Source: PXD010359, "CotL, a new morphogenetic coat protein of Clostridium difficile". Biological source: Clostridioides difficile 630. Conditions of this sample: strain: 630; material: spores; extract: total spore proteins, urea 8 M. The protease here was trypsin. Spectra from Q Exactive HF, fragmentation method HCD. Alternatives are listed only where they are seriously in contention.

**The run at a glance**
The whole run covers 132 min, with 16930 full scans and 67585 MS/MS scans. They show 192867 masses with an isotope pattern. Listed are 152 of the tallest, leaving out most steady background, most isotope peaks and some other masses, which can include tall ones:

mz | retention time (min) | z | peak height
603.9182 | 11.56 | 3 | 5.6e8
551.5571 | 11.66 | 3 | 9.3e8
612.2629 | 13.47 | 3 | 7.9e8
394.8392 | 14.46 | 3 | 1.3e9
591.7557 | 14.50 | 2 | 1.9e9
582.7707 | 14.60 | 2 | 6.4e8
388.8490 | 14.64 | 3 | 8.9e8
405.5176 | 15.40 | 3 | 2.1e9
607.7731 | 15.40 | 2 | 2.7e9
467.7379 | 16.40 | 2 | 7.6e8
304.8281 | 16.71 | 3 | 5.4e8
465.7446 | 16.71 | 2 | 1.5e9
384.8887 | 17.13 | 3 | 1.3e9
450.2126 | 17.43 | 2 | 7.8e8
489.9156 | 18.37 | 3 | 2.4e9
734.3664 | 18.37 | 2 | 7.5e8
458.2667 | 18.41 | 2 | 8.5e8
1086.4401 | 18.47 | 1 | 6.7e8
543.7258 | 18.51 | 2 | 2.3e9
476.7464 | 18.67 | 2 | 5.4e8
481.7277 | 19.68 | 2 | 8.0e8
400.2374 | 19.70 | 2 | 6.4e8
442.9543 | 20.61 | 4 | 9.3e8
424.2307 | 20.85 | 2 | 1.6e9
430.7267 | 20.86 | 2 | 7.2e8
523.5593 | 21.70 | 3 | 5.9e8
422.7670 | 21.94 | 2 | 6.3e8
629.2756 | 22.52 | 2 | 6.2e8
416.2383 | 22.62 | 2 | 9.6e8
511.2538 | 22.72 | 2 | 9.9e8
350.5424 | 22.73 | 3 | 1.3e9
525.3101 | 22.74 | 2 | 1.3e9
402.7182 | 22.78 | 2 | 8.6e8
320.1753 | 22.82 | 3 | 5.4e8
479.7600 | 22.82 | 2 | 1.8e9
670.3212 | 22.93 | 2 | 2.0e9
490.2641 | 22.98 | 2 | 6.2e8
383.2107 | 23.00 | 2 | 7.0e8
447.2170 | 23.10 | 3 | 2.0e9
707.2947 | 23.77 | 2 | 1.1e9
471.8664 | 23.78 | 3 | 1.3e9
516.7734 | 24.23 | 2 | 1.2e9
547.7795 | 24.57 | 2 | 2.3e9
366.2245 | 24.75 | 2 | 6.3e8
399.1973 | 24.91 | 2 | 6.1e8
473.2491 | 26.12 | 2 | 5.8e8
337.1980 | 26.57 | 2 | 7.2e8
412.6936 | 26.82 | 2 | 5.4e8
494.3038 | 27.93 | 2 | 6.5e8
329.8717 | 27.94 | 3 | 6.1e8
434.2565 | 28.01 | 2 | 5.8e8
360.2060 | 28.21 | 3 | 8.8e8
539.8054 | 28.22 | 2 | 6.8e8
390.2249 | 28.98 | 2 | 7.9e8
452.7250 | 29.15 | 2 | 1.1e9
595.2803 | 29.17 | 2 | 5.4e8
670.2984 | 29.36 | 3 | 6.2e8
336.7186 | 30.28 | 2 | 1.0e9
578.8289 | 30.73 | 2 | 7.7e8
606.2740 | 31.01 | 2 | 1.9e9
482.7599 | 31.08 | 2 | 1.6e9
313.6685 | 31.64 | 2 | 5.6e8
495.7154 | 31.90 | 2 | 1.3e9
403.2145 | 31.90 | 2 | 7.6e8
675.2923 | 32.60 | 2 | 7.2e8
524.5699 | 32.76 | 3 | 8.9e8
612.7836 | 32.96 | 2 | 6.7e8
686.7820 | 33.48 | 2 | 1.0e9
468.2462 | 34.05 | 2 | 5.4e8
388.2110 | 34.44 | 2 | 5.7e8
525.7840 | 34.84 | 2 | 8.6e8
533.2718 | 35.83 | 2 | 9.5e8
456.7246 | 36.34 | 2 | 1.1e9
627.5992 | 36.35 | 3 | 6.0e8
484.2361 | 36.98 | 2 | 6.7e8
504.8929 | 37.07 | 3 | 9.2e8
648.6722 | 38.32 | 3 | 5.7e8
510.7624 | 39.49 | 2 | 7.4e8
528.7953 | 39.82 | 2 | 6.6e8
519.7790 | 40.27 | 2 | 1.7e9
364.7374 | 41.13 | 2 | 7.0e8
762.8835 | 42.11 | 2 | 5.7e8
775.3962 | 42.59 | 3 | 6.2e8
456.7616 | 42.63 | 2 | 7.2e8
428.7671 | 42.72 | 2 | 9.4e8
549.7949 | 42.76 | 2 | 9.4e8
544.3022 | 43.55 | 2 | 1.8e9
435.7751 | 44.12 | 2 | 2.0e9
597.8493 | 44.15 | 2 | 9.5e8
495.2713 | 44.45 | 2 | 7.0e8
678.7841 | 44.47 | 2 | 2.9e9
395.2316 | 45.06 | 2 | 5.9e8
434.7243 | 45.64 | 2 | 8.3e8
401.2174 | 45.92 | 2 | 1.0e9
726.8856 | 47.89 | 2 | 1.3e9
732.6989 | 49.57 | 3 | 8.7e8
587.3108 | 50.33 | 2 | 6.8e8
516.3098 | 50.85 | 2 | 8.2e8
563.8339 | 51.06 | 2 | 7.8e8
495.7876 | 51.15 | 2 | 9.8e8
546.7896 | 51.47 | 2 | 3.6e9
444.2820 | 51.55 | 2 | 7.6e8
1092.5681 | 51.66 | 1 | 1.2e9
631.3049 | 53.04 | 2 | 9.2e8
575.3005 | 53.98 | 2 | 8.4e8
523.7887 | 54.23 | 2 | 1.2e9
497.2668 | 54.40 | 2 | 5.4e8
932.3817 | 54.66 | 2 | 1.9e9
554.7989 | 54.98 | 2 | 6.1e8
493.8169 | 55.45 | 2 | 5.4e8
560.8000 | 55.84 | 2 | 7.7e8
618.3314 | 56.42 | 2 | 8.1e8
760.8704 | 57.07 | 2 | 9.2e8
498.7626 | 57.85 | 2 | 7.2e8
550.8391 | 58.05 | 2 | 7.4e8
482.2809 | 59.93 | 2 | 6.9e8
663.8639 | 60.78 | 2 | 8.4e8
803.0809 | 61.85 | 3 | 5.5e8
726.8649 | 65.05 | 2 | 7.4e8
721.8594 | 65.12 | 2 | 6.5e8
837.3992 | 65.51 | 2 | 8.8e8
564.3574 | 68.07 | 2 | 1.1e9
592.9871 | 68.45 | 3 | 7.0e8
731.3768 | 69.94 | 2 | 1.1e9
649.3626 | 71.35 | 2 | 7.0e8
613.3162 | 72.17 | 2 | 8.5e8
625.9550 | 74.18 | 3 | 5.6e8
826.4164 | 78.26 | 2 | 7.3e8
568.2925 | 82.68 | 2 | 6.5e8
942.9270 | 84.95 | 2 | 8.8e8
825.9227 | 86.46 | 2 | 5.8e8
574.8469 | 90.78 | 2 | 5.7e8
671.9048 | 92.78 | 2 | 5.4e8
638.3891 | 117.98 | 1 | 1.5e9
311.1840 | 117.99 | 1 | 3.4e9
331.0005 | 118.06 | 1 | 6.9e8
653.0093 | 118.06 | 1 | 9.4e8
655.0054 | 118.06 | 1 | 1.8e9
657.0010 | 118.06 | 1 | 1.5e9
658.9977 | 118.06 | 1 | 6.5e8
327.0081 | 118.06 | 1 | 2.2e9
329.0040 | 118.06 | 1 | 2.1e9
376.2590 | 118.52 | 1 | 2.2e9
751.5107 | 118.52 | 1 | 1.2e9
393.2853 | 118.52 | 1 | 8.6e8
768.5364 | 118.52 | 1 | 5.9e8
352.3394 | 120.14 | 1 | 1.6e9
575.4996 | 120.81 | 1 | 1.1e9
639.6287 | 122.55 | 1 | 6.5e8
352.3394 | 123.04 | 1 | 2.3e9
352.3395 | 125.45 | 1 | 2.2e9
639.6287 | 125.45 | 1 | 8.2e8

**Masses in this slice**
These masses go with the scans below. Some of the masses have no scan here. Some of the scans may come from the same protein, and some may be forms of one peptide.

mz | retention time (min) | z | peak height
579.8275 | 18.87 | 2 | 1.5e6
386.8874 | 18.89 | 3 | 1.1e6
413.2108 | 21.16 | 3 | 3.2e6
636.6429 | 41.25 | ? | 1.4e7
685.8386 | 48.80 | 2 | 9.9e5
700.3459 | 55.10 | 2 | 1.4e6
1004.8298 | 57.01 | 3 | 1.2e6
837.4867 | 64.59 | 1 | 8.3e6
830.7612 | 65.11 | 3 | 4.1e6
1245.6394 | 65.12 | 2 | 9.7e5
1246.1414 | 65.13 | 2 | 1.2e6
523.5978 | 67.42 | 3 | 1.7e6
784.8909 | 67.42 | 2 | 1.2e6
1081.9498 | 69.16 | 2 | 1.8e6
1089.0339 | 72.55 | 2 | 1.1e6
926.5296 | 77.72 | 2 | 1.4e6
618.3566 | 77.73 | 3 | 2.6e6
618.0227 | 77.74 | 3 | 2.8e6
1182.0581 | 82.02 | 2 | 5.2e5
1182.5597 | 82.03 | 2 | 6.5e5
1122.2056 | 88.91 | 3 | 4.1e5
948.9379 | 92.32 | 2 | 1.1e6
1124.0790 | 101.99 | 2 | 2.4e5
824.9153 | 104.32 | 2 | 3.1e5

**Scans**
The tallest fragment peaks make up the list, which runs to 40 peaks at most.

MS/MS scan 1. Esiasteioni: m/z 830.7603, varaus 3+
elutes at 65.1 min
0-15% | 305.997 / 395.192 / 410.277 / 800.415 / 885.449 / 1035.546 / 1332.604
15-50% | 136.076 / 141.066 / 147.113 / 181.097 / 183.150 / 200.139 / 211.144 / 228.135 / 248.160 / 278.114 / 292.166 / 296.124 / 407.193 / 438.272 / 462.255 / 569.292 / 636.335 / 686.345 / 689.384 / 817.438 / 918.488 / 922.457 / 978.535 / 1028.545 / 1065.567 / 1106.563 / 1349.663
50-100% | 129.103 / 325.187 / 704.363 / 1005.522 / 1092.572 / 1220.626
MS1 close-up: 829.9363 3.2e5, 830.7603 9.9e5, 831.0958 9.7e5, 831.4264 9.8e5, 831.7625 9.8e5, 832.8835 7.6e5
Interpreted peaks: 147.113 y(1) | 248.160 y(2) | 462.255 y(4) | 689.384 y(6) | 817.438 y(7) | 918.488 y(8) | 1005.522 y(9) | 1106.563 y(10) | 1220.626 y(11) | 1349.663 y(12) | 292.166 b(2) | 407.193 b(3) | 704.363 b(6) | 1028.545 b(9) | 129.103 y(1)-H2O | 800.415 y(7)-NH3 | 885.449 y(16)-NH3²⁺ | 686.345 b(6)-H2O | 183.150 int PI-CO | 200.139 int IN-CO | 211.144 int PI | 228.135 int IN | 325.187 int PIN | 438.272 int PINI | 136.076 Y immonium
ID: YKDPTVPINIENTSTQNLDVTK (prob. 99%)

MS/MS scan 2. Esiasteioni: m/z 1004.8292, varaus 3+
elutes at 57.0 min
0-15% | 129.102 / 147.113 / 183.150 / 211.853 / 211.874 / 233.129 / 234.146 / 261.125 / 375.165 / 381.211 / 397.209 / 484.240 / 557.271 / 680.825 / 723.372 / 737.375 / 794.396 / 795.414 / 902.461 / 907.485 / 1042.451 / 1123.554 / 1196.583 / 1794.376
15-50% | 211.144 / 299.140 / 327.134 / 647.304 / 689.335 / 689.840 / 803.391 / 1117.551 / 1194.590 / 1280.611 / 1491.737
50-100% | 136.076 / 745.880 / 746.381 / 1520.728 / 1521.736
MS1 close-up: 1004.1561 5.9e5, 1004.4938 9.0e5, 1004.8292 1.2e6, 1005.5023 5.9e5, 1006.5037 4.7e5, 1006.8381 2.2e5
Interpreted peaks: no assignments
ID: not identified

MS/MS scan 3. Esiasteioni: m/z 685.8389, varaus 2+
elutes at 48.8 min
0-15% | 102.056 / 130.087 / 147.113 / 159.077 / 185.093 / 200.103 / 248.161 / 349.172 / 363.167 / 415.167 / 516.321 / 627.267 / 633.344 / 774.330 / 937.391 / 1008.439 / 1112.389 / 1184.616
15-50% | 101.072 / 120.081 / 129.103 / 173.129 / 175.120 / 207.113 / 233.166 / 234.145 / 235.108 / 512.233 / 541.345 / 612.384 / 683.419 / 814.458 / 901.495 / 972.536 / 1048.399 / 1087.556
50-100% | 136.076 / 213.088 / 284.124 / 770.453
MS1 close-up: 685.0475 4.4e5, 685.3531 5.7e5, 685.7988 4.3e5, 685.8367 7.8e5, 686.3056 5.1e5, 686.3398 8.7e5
Interpreted peaks: 175.120 y(1) | 541.345 y(5) | 612.384 y(6) | 683.419 y(7) | 770.453 y(8) | 901.495 y(9) | 972.536 y(10) | 1087.556 y(11) | 1184.616 y(12) | 284.124 b(3) | 1008.439 b(11)-H2O | 159.077 a(2) | 185.093 int PD-CO | 213.088 int PD | 415.167 int PDAM | 102.056 E immonium
ID: GEPDAMSAAPVAVR (prob. 99%)
Further peaks fit a co-eluting peptide: YAQAYFDYDSK (2+, m/z 685.80): 147.113 y(1) | 234.145 y(2) | 235.108 b(2) | 349.172 y(3) | 363.167 b(3) | 512.233 y(4) | 627.267 y(5) | 774.330 y(6) | 937.391 y(7)

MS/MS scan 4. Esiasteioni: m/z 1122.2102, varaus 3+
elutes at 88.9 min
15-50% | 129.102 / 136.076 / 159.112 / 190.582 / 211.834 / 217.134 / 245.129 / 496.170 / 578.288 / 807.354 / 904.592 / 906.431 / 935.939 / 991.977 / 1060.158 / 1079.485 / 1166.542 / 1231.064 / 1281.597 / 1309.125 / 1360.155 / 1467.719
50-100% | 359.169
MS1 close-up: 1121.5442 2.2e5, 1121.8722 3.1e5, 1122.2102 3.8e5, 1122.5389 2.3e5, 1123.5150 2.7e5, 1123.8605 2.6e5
Interpreted peaks: 578.288 y(5) | 807.354 y(7) | 906.431 y(8) | 991.977 y(19)²⁺ | 1166.542 y(22)²⁺ | 1231.064 y(23)²⁺ | 1309.125 y(25)²⁺ | 159.112 a(2) | 359.169 int PFN | 136.076 Y immonium
ID: SVPFNTTGVESYVIGGTSSMSDKLVNDTNSTR isolated at M+1 (prob. 60%); alternatively another sequence or form (prob. 40%)

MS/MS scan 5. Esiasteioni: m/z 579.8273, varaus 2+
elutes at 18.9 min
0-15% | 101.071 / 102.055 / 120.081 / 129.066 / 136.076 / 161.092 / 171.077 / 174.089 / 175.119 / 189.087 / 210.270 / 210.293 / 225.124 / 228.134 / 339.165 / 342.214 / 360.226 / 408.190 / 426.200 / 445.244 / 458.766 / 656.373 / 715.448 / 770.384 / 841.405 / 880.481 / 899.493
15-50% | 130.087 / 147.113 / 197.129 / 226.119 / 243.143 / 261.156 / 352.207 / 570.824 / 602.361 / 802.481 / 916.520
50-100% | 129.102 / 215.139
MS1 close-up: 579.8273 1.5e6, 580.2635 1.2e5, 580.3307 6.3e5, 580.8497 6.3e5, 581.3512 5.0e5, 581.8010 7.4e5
Interpreted peaks: 147.113 y(1) | 261.156 y(2) | 360.226 y(3) | 602.361 y(5) | 715.448 y(6) | 802.481 y(7) | 916.520 y(8) | 458.766 y(8)²⁺ | 129.102 y(1)-H2O | 130.087 y(1)-NH3 | 342.214 y(3)-H2O | 899.493 y(8)-NH3 | 225.124 b(2)-H2O | 339.165 b(3)-H2O | 426.200 b(4)-H2O | 102.055 a(1) | 215.139 a(2) | 570.824 prec-H2O²⁺ | 228.134 int IN
ID: EINSINKVNK (prob. 99%)

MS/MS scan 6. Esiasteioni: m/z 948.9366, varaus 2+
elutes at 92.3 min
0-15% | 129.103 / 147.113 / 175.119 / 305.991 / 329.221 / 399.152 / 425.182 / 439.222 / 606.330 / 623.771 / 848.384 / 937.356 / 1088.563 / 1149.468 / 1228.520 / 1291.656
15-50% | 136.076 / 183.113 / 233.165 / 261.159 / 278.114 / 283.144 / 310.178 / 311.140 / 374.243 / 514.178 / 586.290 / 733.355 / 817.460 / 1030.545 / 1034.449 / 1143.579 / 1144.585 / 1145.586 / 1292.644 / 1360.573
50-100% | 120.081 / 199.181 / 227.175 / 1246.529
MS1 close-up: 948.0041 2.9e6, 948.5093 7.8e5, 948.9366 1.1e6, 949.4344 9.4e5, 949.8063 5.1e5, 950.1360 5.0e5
Interpreted peaks: 147.113 y(1) | 310.178 y(2) | 439.222 y(3) | 586.290 y(4) | 733.355 y(5) | 848.384 y(6) | 1034.449 y(8) | 1149.468 y(9) | 1246.529 y(10) | 623.771 y(10)²⁺ | 1360.573 y(11) | 227.175 b(2) | 374.243 b(3) | 129.103 y(1)-H2O | 1228.520 y(10)-H2O | 199.181 a(2) | 233.165 int LF-CO | 261.159 int LF | 278.114 int YN | 283.144 int FY-CO | 311.140 int FY | 399.152 int PDGE | 425.182 int FYN | 514.178 int PDGED | 120.081 F immonium | 136.076 Y immonium
ID: ILFYNPDGEDFFEYK (prob. 99%)

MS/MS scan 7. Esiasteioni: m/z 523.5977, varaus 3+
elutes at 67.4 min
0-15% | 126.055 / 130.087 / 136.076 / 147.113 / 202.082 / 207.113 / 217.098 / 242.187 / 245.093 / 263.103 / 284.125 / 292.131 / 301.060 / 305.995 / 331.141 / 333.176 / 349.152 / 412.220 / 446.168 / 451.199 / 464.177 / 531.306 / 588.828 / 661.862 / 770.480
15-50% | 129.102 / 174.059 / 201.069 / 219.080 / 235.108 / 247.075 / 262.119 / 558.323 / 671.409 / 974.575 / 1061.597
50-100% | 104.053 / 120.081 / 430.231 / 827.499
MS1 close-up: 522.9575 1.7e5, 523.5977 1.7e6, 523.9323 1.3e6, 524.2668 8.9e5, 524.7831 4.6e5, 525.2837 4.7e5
Interpreted peaks: 147.113 y(1) | 333.176 y(3) | 430.231 y(4) | 558.323 y(5) | 671.409 y(6) | 770.480 y(7) | 827.499 y(8) | 974.575 y(9) | 1061.597 y(10) | 531.306 y(10)²⁺ | 661.862 y(12)²⁺ | 247.075 b(2) | 129.102 y(1)-H2O | 130.087 y(1)-NH3 | 412.220 y(4)-H2O | 219.080 a(2) | 202.082 int NS | 207.113 int SF-CO | 217.098 int SF-H2O | 235.108 int SF | 242.187 int LK | 262.119 int FN | 263.103 int DF | 284.125 int PGE | 292.131 int SFG | 331.141 int FNS-H2O | 349.152 int FNS | 464.177 int DFNS | 104.053 M immonium | 120.081 F immonium
ID: MDFNSFGVLKPGEK (prob. 99%)

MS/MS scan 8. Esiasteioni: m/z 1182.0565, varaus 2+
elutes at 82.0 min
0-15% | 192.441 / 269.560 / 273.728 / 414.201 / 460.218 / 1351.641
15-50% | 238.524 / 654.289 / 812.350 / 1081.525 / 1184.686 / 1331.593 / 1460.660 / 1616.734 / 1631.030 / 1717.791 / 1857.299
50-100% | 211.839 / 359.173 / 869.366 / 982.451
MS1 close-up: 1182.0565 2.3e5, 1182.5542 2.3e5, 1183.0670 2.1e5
Interpreted peaks: 654.289 y(6) | 812.350 y(8) | 869.366 y(9) | 982.451 y(10) | 1081.525 y(11) | 1331.593 y(13) | 1460.660 y(14) | 1616.734 y(16) | 1717.791 y(17) | 359.173 int PFN | 460.218 int PFNT
ID: SVPFNTTGVESYVIGGTSSMSDK (prob. 90%)

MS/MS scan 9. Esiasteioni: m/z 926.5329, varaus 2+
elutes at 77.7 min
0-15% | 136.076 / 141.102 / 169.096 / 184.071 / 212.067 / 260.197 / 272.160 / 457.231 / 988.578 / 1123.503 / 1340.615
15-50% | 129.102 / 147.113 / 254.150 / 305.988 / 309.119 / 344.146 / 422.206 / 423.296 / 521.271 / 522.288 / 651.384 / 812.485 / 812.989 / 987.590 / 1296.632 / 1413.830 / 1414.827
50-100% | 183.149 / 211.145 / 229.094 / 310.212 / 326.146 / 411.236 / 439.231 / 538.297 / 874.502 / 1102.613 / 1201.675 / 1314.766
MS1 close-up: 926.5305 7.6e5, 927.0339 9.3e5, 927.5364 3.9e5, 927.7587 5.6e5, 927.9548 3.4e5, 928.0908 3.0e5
Interpreted peaks: 147.113 y(1) | 260.197 y(2) | 874.502 y(8) | 987.590 y(9) | 1102.613 y(10) | 1201.675 y(11) | 1314.766 y(12) | 1413.830 y(13) | 812.485 y(15)²⁺ | 229.094 b(2) | 326.146 b(3) | 439.231 b(4) | 538.297 b(5) | 651.384 b(6) | 129.102 y(1)-H2O | 212.067 b(2)-NH3 | 309.119 b(3)-NH3 | 422.206 b(4)-NH3 | 521.271 b(5)-NH3 | 411.236 a(4) | 183.149 int PI-CO | 211.145 int PI | 310.212 int PIV | 423.296 int PIVL | 812.989 y(15)²⁺ isotope | 1414.827 y(13) isotope
ID: NNPIVLVDIGSNKDILK (prob. 99%)

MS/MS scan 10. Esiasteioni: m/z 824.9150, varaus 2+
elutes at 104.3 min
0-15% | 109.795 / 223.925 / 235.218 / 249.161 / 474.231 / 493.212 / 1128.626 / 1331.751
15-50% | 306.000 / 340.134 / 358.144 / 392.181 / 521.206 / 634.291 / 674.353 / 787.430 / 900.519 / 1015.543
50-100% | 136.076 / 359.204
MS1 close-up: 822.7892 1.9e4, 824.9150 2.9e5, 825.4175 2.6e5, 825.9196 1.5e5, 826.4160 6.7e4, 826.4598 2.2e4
Interpreted peaks: 359.204 y(3) | 474.231 y(4) | 674.353 y(6) | 787.430 y(7) | 900.519 y(8) | 1015.543 y(9) | 1128.626 y(10) | 358.144 b(3) | 521.206 b(4) | 634.291 b(5) | 340.134 b(3)-H2O | 493.212 a(4) | 392.181 int YLD | 136.076 Y immonium
ID: C[Pyro-carbamidomethyl]TIYLDIISLDPSR (prob. 70%); alternatively another sequence or form (prob. 30%)

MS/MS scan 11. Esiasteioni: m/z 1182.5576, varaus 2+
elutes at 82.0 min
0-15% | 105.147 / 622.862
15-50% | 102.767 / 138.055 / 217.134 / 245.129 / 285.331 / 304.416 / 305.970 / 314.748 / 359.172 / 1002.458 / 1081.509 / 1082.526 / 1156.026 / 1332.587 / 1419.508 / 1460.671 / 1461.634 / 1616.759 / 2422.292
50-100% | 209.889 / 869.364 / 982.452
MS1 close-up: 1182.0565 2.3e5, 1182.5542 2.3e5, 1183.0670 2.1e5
Interpreted peaks: 869.364 y(9) | 982.452 y(10) | 1081.509 y(11) | 1460.671 y(14) | 1616.759 y(16) | 359.172 int PFN
ID: SVPFNTTGVESYVIGGTSSMSDK isolated at M+1 (prob. 60%); alternatively another sequence or form (prob. 40%)

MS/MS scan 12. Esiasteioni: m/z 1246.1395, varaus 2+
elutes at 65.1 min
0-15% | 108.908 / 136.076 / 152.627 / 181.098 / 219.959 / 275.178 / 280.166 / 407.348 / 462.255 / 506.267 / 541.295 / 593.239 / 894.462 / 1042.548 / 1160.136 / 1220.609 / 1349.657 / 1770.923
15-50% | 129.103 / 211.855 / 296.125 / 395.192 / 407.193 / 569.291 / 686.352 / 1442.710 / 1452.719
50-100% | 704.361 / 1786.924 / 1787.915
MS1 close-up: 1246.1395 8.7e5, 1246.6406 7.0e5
Interpreted peaks: 462.255 y(4) | 1220.609 y(11) | 1349.657 y(12) | 1786.924 y(16) | 1042.548 y(19)²⁺ | 407.193 b(3) | 704.361 b(6) | 129.103 y(1)-H2O | 686.352 b(6)-H2O | 136.076 Y immonium | 1787.915 y(16) isotope
ID: YKDPTVPINIENTSTQNLDVTK isolated at M+1 (prob. 60%); alternatively another sequence or form (prob. 40%)

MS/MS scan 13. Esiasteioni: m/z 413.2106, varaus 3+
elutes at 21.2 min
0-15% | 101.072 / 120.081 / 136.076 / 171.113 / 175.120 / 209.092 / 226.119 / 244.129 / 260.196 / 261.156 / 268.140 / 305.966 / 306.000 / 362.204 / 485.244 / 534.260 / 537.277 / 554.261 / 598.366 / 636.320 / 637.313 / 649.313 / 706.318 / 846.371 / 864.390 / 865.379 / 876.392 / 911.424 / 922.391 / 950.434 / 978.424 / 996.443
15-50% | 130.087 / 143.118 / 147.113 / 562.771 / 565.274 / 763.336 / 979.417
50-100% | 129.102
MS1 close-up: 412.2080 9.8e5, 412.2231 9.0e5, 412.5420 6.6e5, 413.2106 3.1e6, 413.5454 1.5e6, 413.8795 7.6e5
Interpreted peaks: 147.113 y(1) | 261.156 y(2) | 362.204 y(3) | 911.424 y(7) | 534.260 y(9)²⁺ | 562.771 y(10)²⁺ | 171.113 b(2) | 129.102 y(1)-H2O | 130.087 y(1)-NH3 | 244.129 y(2)-NH3 | 554.261 y(10)-NH3²⁺ | 143.118 a(2) | 136.076 Y immonium
ID: LGGVDRYDTNK (prob. 45%); alternatively IGGVDRYDTNK (prob. 45%); alternatively LGGTDRFETNK (prob. 5%)

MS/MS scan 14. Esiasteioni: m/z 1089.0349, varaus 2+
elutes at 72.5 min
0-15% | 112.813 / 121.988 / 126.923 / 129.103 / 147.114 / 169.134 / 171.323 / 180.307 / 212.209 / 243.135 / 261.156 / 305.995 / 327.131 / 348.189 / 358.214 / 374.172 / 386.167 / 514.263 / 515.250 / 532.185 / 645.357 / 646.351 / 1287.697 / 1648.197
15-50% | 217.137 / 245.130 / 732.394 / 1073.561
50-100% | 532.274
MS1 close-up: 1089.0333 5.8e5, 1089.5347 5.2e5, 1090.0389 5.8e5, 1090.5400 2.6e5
Interpreted peaks: 147.114 y(1) | 261.156 y(2) | 348.189 y(3) | 532.274 y(5) | 645.357 y(6) | 732.394 y(7) | 1073.561 y(10) | 1287.697 y(12) | 245.130 b(2) | 358.214 b(3) | 129.103 y(1)-H2O | 514.263 y(5)-H2O | 515.250 y(5)-NH3 | 217.137 a(2) | 243.135 int LE | 374.172 int MLE | 386.167 int PSSN
ID: IMLEC[Carbamidomethyl]ENTINNISLPSSNK (prob. 99%)

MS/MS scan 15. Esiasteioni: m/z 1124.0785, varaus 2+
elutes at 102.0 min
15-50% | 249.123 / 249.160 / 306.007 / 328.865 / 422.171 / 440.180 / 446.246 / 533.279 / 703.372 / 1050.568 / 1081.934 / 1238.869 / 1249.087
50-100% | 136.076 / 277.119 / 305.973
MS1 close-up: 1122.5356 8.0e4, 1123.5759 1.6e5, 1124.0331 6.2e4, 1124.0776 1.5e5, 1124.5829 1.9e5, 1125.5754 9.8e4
Interpreted peaks: 446.246 y(4) | 533.279 y(5) | 703.372 y(7) | 1050.568 y(10) | 277.119 b(2) | 440.180 b(3) | 422.171 b(3)-H2O | 249.123 a(2) | 136.076 Y immonium
ID: EFYIASGTDLVYALVASPMAK isolated at M+1 (prob. 90%)

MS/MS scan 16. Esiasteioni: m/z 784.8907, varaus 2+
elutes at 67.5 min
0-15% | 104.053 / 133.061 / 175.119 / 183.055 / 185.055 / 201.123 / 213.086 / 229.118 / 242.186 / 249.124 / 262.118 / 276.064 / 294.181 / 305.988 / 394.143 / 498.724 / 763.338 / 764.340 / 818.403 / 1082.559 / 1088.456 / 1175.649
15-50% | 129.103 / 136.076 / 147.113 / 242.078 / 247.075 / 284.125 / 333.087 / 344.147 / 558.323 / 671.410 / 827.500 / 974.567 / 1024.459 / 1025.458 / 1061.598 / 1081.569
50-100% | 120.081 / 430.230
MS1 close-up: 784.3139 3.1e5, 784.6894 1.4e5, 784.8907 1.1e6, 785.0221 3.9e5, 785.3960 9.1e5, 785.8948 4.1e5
The same neutral mass as scan 7, at another charge and at about the same time. Shared peaks include scan 7's b(2), y(1), y(4), y(5), y(6), y(8), y(9) and y(10).
Interpreted peaks: 147.113 y(1) | 430.230 y(4) | 558.323 y(5) | 671.410 y(6) | 827.500 y(8) | 974.567 y(9) | 1061.598 y(10) | 1175.649 y(11) | 247.075 b(2) | 394.143 b(3) | 129.103 y(1)-H2O | 242.186 int LK | 262.118 int FN | 284.125 int PGE | 104.053 M immonium | 120.081 F immonium
ID: MDFNSFGVLKPGEK (prob. 99%)

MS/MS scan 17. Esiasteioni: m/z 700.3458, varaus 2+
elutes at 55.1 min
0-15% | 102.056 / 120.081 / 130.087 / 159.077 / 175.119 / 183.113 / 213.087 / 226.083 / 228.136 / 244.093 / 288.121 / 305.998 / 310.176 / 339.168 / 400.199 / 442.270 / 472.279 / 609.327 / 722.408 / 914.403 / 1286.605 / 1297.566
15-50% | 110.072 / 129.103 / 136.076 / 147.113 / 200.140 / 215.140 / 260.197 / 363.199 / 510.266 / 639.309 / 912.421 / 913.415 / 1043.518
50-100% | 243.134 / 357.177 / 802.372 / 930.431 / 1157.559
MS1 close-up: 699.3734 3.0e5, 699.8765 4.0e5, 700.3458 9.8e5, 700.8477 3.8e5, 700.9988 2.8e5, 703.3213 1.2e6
Interpreted peaks: 175.119 y(1) | 363.199 y(3) | 510.266 y(4) | 639.309 y(5) | 802.372 y(6) | 930.431 y(7) | 1043.518 y(8) | 1157.559 y(9) | 1286.605 y(10) | 243.134 b(2) | 357.177 b(3) | 912.421 y(7)-H2O | 339.168 b(3)-H2O | 215.140 a(2) | 200.140 int NI-CO | 226.083 int EN-H2O | 228.136 int NI | 244.093 int EN | 102.056 E immonium | 120.081 F immonium | 136.076 Y immonium
ID: IENIQYEFTSR (prob. 99%)

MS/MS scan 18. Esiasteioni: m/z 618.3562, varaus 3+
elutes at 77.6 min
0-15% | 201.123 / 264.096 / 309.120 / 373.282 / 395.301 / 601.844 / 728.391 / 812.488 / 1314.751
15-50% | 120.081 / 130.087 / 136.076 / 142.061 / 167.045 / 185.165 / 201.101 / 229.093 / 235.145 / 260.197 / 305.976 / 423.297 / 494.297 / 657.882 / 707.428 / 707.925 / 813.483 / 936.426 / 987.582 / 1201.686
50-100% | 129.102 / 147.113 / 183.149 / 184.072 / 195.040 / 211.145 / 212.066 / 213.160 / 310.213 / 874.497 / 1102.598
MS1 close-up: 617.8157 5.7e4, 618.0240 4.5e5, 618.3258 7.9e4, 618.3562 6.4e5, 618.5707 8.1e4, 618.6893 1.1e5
Interpreted peaks: 147.113 y(1) | 260.197 y(2) | 373.282 y(3) | 874.497 y(8) | 987.582 y(9) | 494.297 y(9)²⁺ | 1102.598 y(10) | 1201.686 y(11) | 1314.751 y(12) | 657.882 y(12)²⁺ | 707.428 y(13)²⁺ | 812.488 y(15)²⁺ | 229.093 b(2) | 129.102 y(1)-H2O | 130.087 y(1)-NH3 | 212.066 b(2)-NH3 | 309.120 b(3)-NH3 | 201.101 a(2) | 310.213 int PIV | 423.297 int PIVL | 707.925 y(13)²⁺ isotope
ID: NNPIVLVDIGSNKDILK isolated at M+1 (prob. 99%)

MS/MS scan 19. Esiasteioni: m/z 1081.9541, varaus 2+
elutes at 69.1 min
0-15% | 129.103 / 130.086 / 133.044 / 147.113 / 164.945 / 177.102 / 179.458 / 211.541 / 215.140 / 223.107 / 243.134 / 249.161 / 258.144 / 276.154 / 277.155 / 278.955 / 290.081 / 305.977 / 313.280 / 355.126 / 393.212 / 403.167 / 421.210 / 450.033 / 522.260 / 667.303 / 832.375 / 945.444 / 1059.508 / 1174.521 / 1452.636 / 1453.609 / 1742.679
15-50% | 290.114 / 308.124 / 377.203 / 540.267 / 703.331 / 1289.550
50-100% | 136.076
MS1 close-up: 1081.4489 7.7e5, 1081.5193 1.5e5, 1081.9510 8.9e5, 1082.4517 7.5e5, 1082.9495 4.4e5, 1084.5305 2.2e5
Interpreted peaks: 147.113 y(1) | 276.154 y(2) | 377.203 y(3) | 540.267 y(4) | 703.331 y(5) | 832.375 y(6) | 945.444 y(7) | 1059.508 y(8) | 1174.521 y(9) | 1289.550 y(10) | 1452.636 y(11) | 308.124 b(3) | 421.210 b(4) | 129.103 y(1)-H2O | 130.086 y(1)-NH3 | 258.144 y(2)-H2O | 522.260 y(4)-H2O | 290.114 b(3)-H2O | 393.212 a(4) | 215.140 int LE-CO | 243.134 int LE | 249.161 int YL-CO | 277.155 int YL | 290.081 int EC[Carbamidomethyl] | 403.167 int LEC[Carbamidomethyl] | 133.044 C(cam) immonium | 136.076 Y immonium
ID: GSYLEC[Carbamidomethyl]YDDNLEYYTEK isolated at M+1 (prob. 99%)

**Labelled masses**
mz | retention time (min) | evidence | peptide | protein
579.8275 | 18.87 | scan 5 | EINSINKVNK | cwp29
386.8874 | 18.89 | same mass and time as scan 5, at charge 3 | EINSINKVNK | cwp29
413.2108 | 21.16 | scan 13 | LGGVDRYDTNK (I or L uncertain) | cwp29
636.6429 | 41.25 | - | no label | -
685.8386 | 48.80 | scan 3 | GEPDAMSAAPVAVR | cwp29
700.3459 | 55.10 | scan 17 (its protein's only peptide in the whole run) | IENIQYEFTSR | Uncharacterized protein (F3Y5U0) (rests on one peptide)
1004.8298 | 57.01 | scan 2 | no label | -
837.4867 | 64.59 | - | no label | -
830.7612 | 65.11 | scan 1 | YKDPTVPINIENTSTQNLDVTK | cwp29
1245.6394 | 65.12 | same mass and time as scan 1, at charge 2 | YKDPTVPINIENTSTQNLDVTK | cwp29
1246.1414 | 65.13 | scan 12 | YKDPTVPINIENTSTQNLDVTK isolated at M+1 (uncertain) | cwp29, if the peptide is right
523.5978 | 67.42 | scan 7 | MDFNSFGVLKPGEK | cwp29
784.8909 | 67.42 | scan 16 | MDFNSFGVLKPGEK | cwp29
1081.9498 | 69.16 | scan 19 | GSYLEC[Carbamidomethyl]YDDNLEYYTEK isolated at M+1 | cwp29
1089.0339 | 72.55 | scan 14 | IMLEC[Carbamidomethyl]ENTINNISLPSSNK | cwp29
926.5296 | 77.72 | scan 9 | NNPIVLVDIGSNKDILK | cwp29
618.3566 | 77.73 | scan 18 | NNPIVLVDIGSNKDILK isolated at M+1 | cwp29
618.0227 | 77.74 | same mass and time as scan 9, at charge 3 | NNPIVLVDIGSNKDILK | cwp29
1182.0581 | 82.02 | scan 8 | SVPFNTTGVESYVIGGTSSMSDK | cwp29
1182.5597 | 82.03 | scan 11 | SVPFNTTGVESYVIGGTSSMSDK isolated at M+1 (uncertain) | cwp29, if the peptide is right
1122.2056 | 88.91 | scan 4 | SVPFNTTGVESYVIGGTSSMSDKLVNDTNSTR isolated at M+1 (uncertain) | cwp29, if the peptide is right
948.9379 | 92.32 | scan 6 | ILFYNPDGEDFFEYK | cwp29
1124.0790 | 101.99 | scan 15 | EFYIASGTDLVYALVASPMAK isolated at M+1 | cwp29
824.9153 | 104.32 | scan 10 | C[Pyro-carbamidomethyl]TIYLDIISLDPSR (uncertain) | cwp29, if the peptide is right

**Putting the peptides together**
- Scans 1, 3, 5, 6, 7, 8, 9, 13, 14, 15, 16, 18 and 19: 11 peptides of Cell surface protein cwp29 (cwp29, Q182K4). These scans cover residues 143-152, 161-174, 186-208, 218-228, 240-277, 292-310, 331-369, 390-403 and 442-456 of its 456 residues. Scans 4, 10, 11 and 12 may belong here too.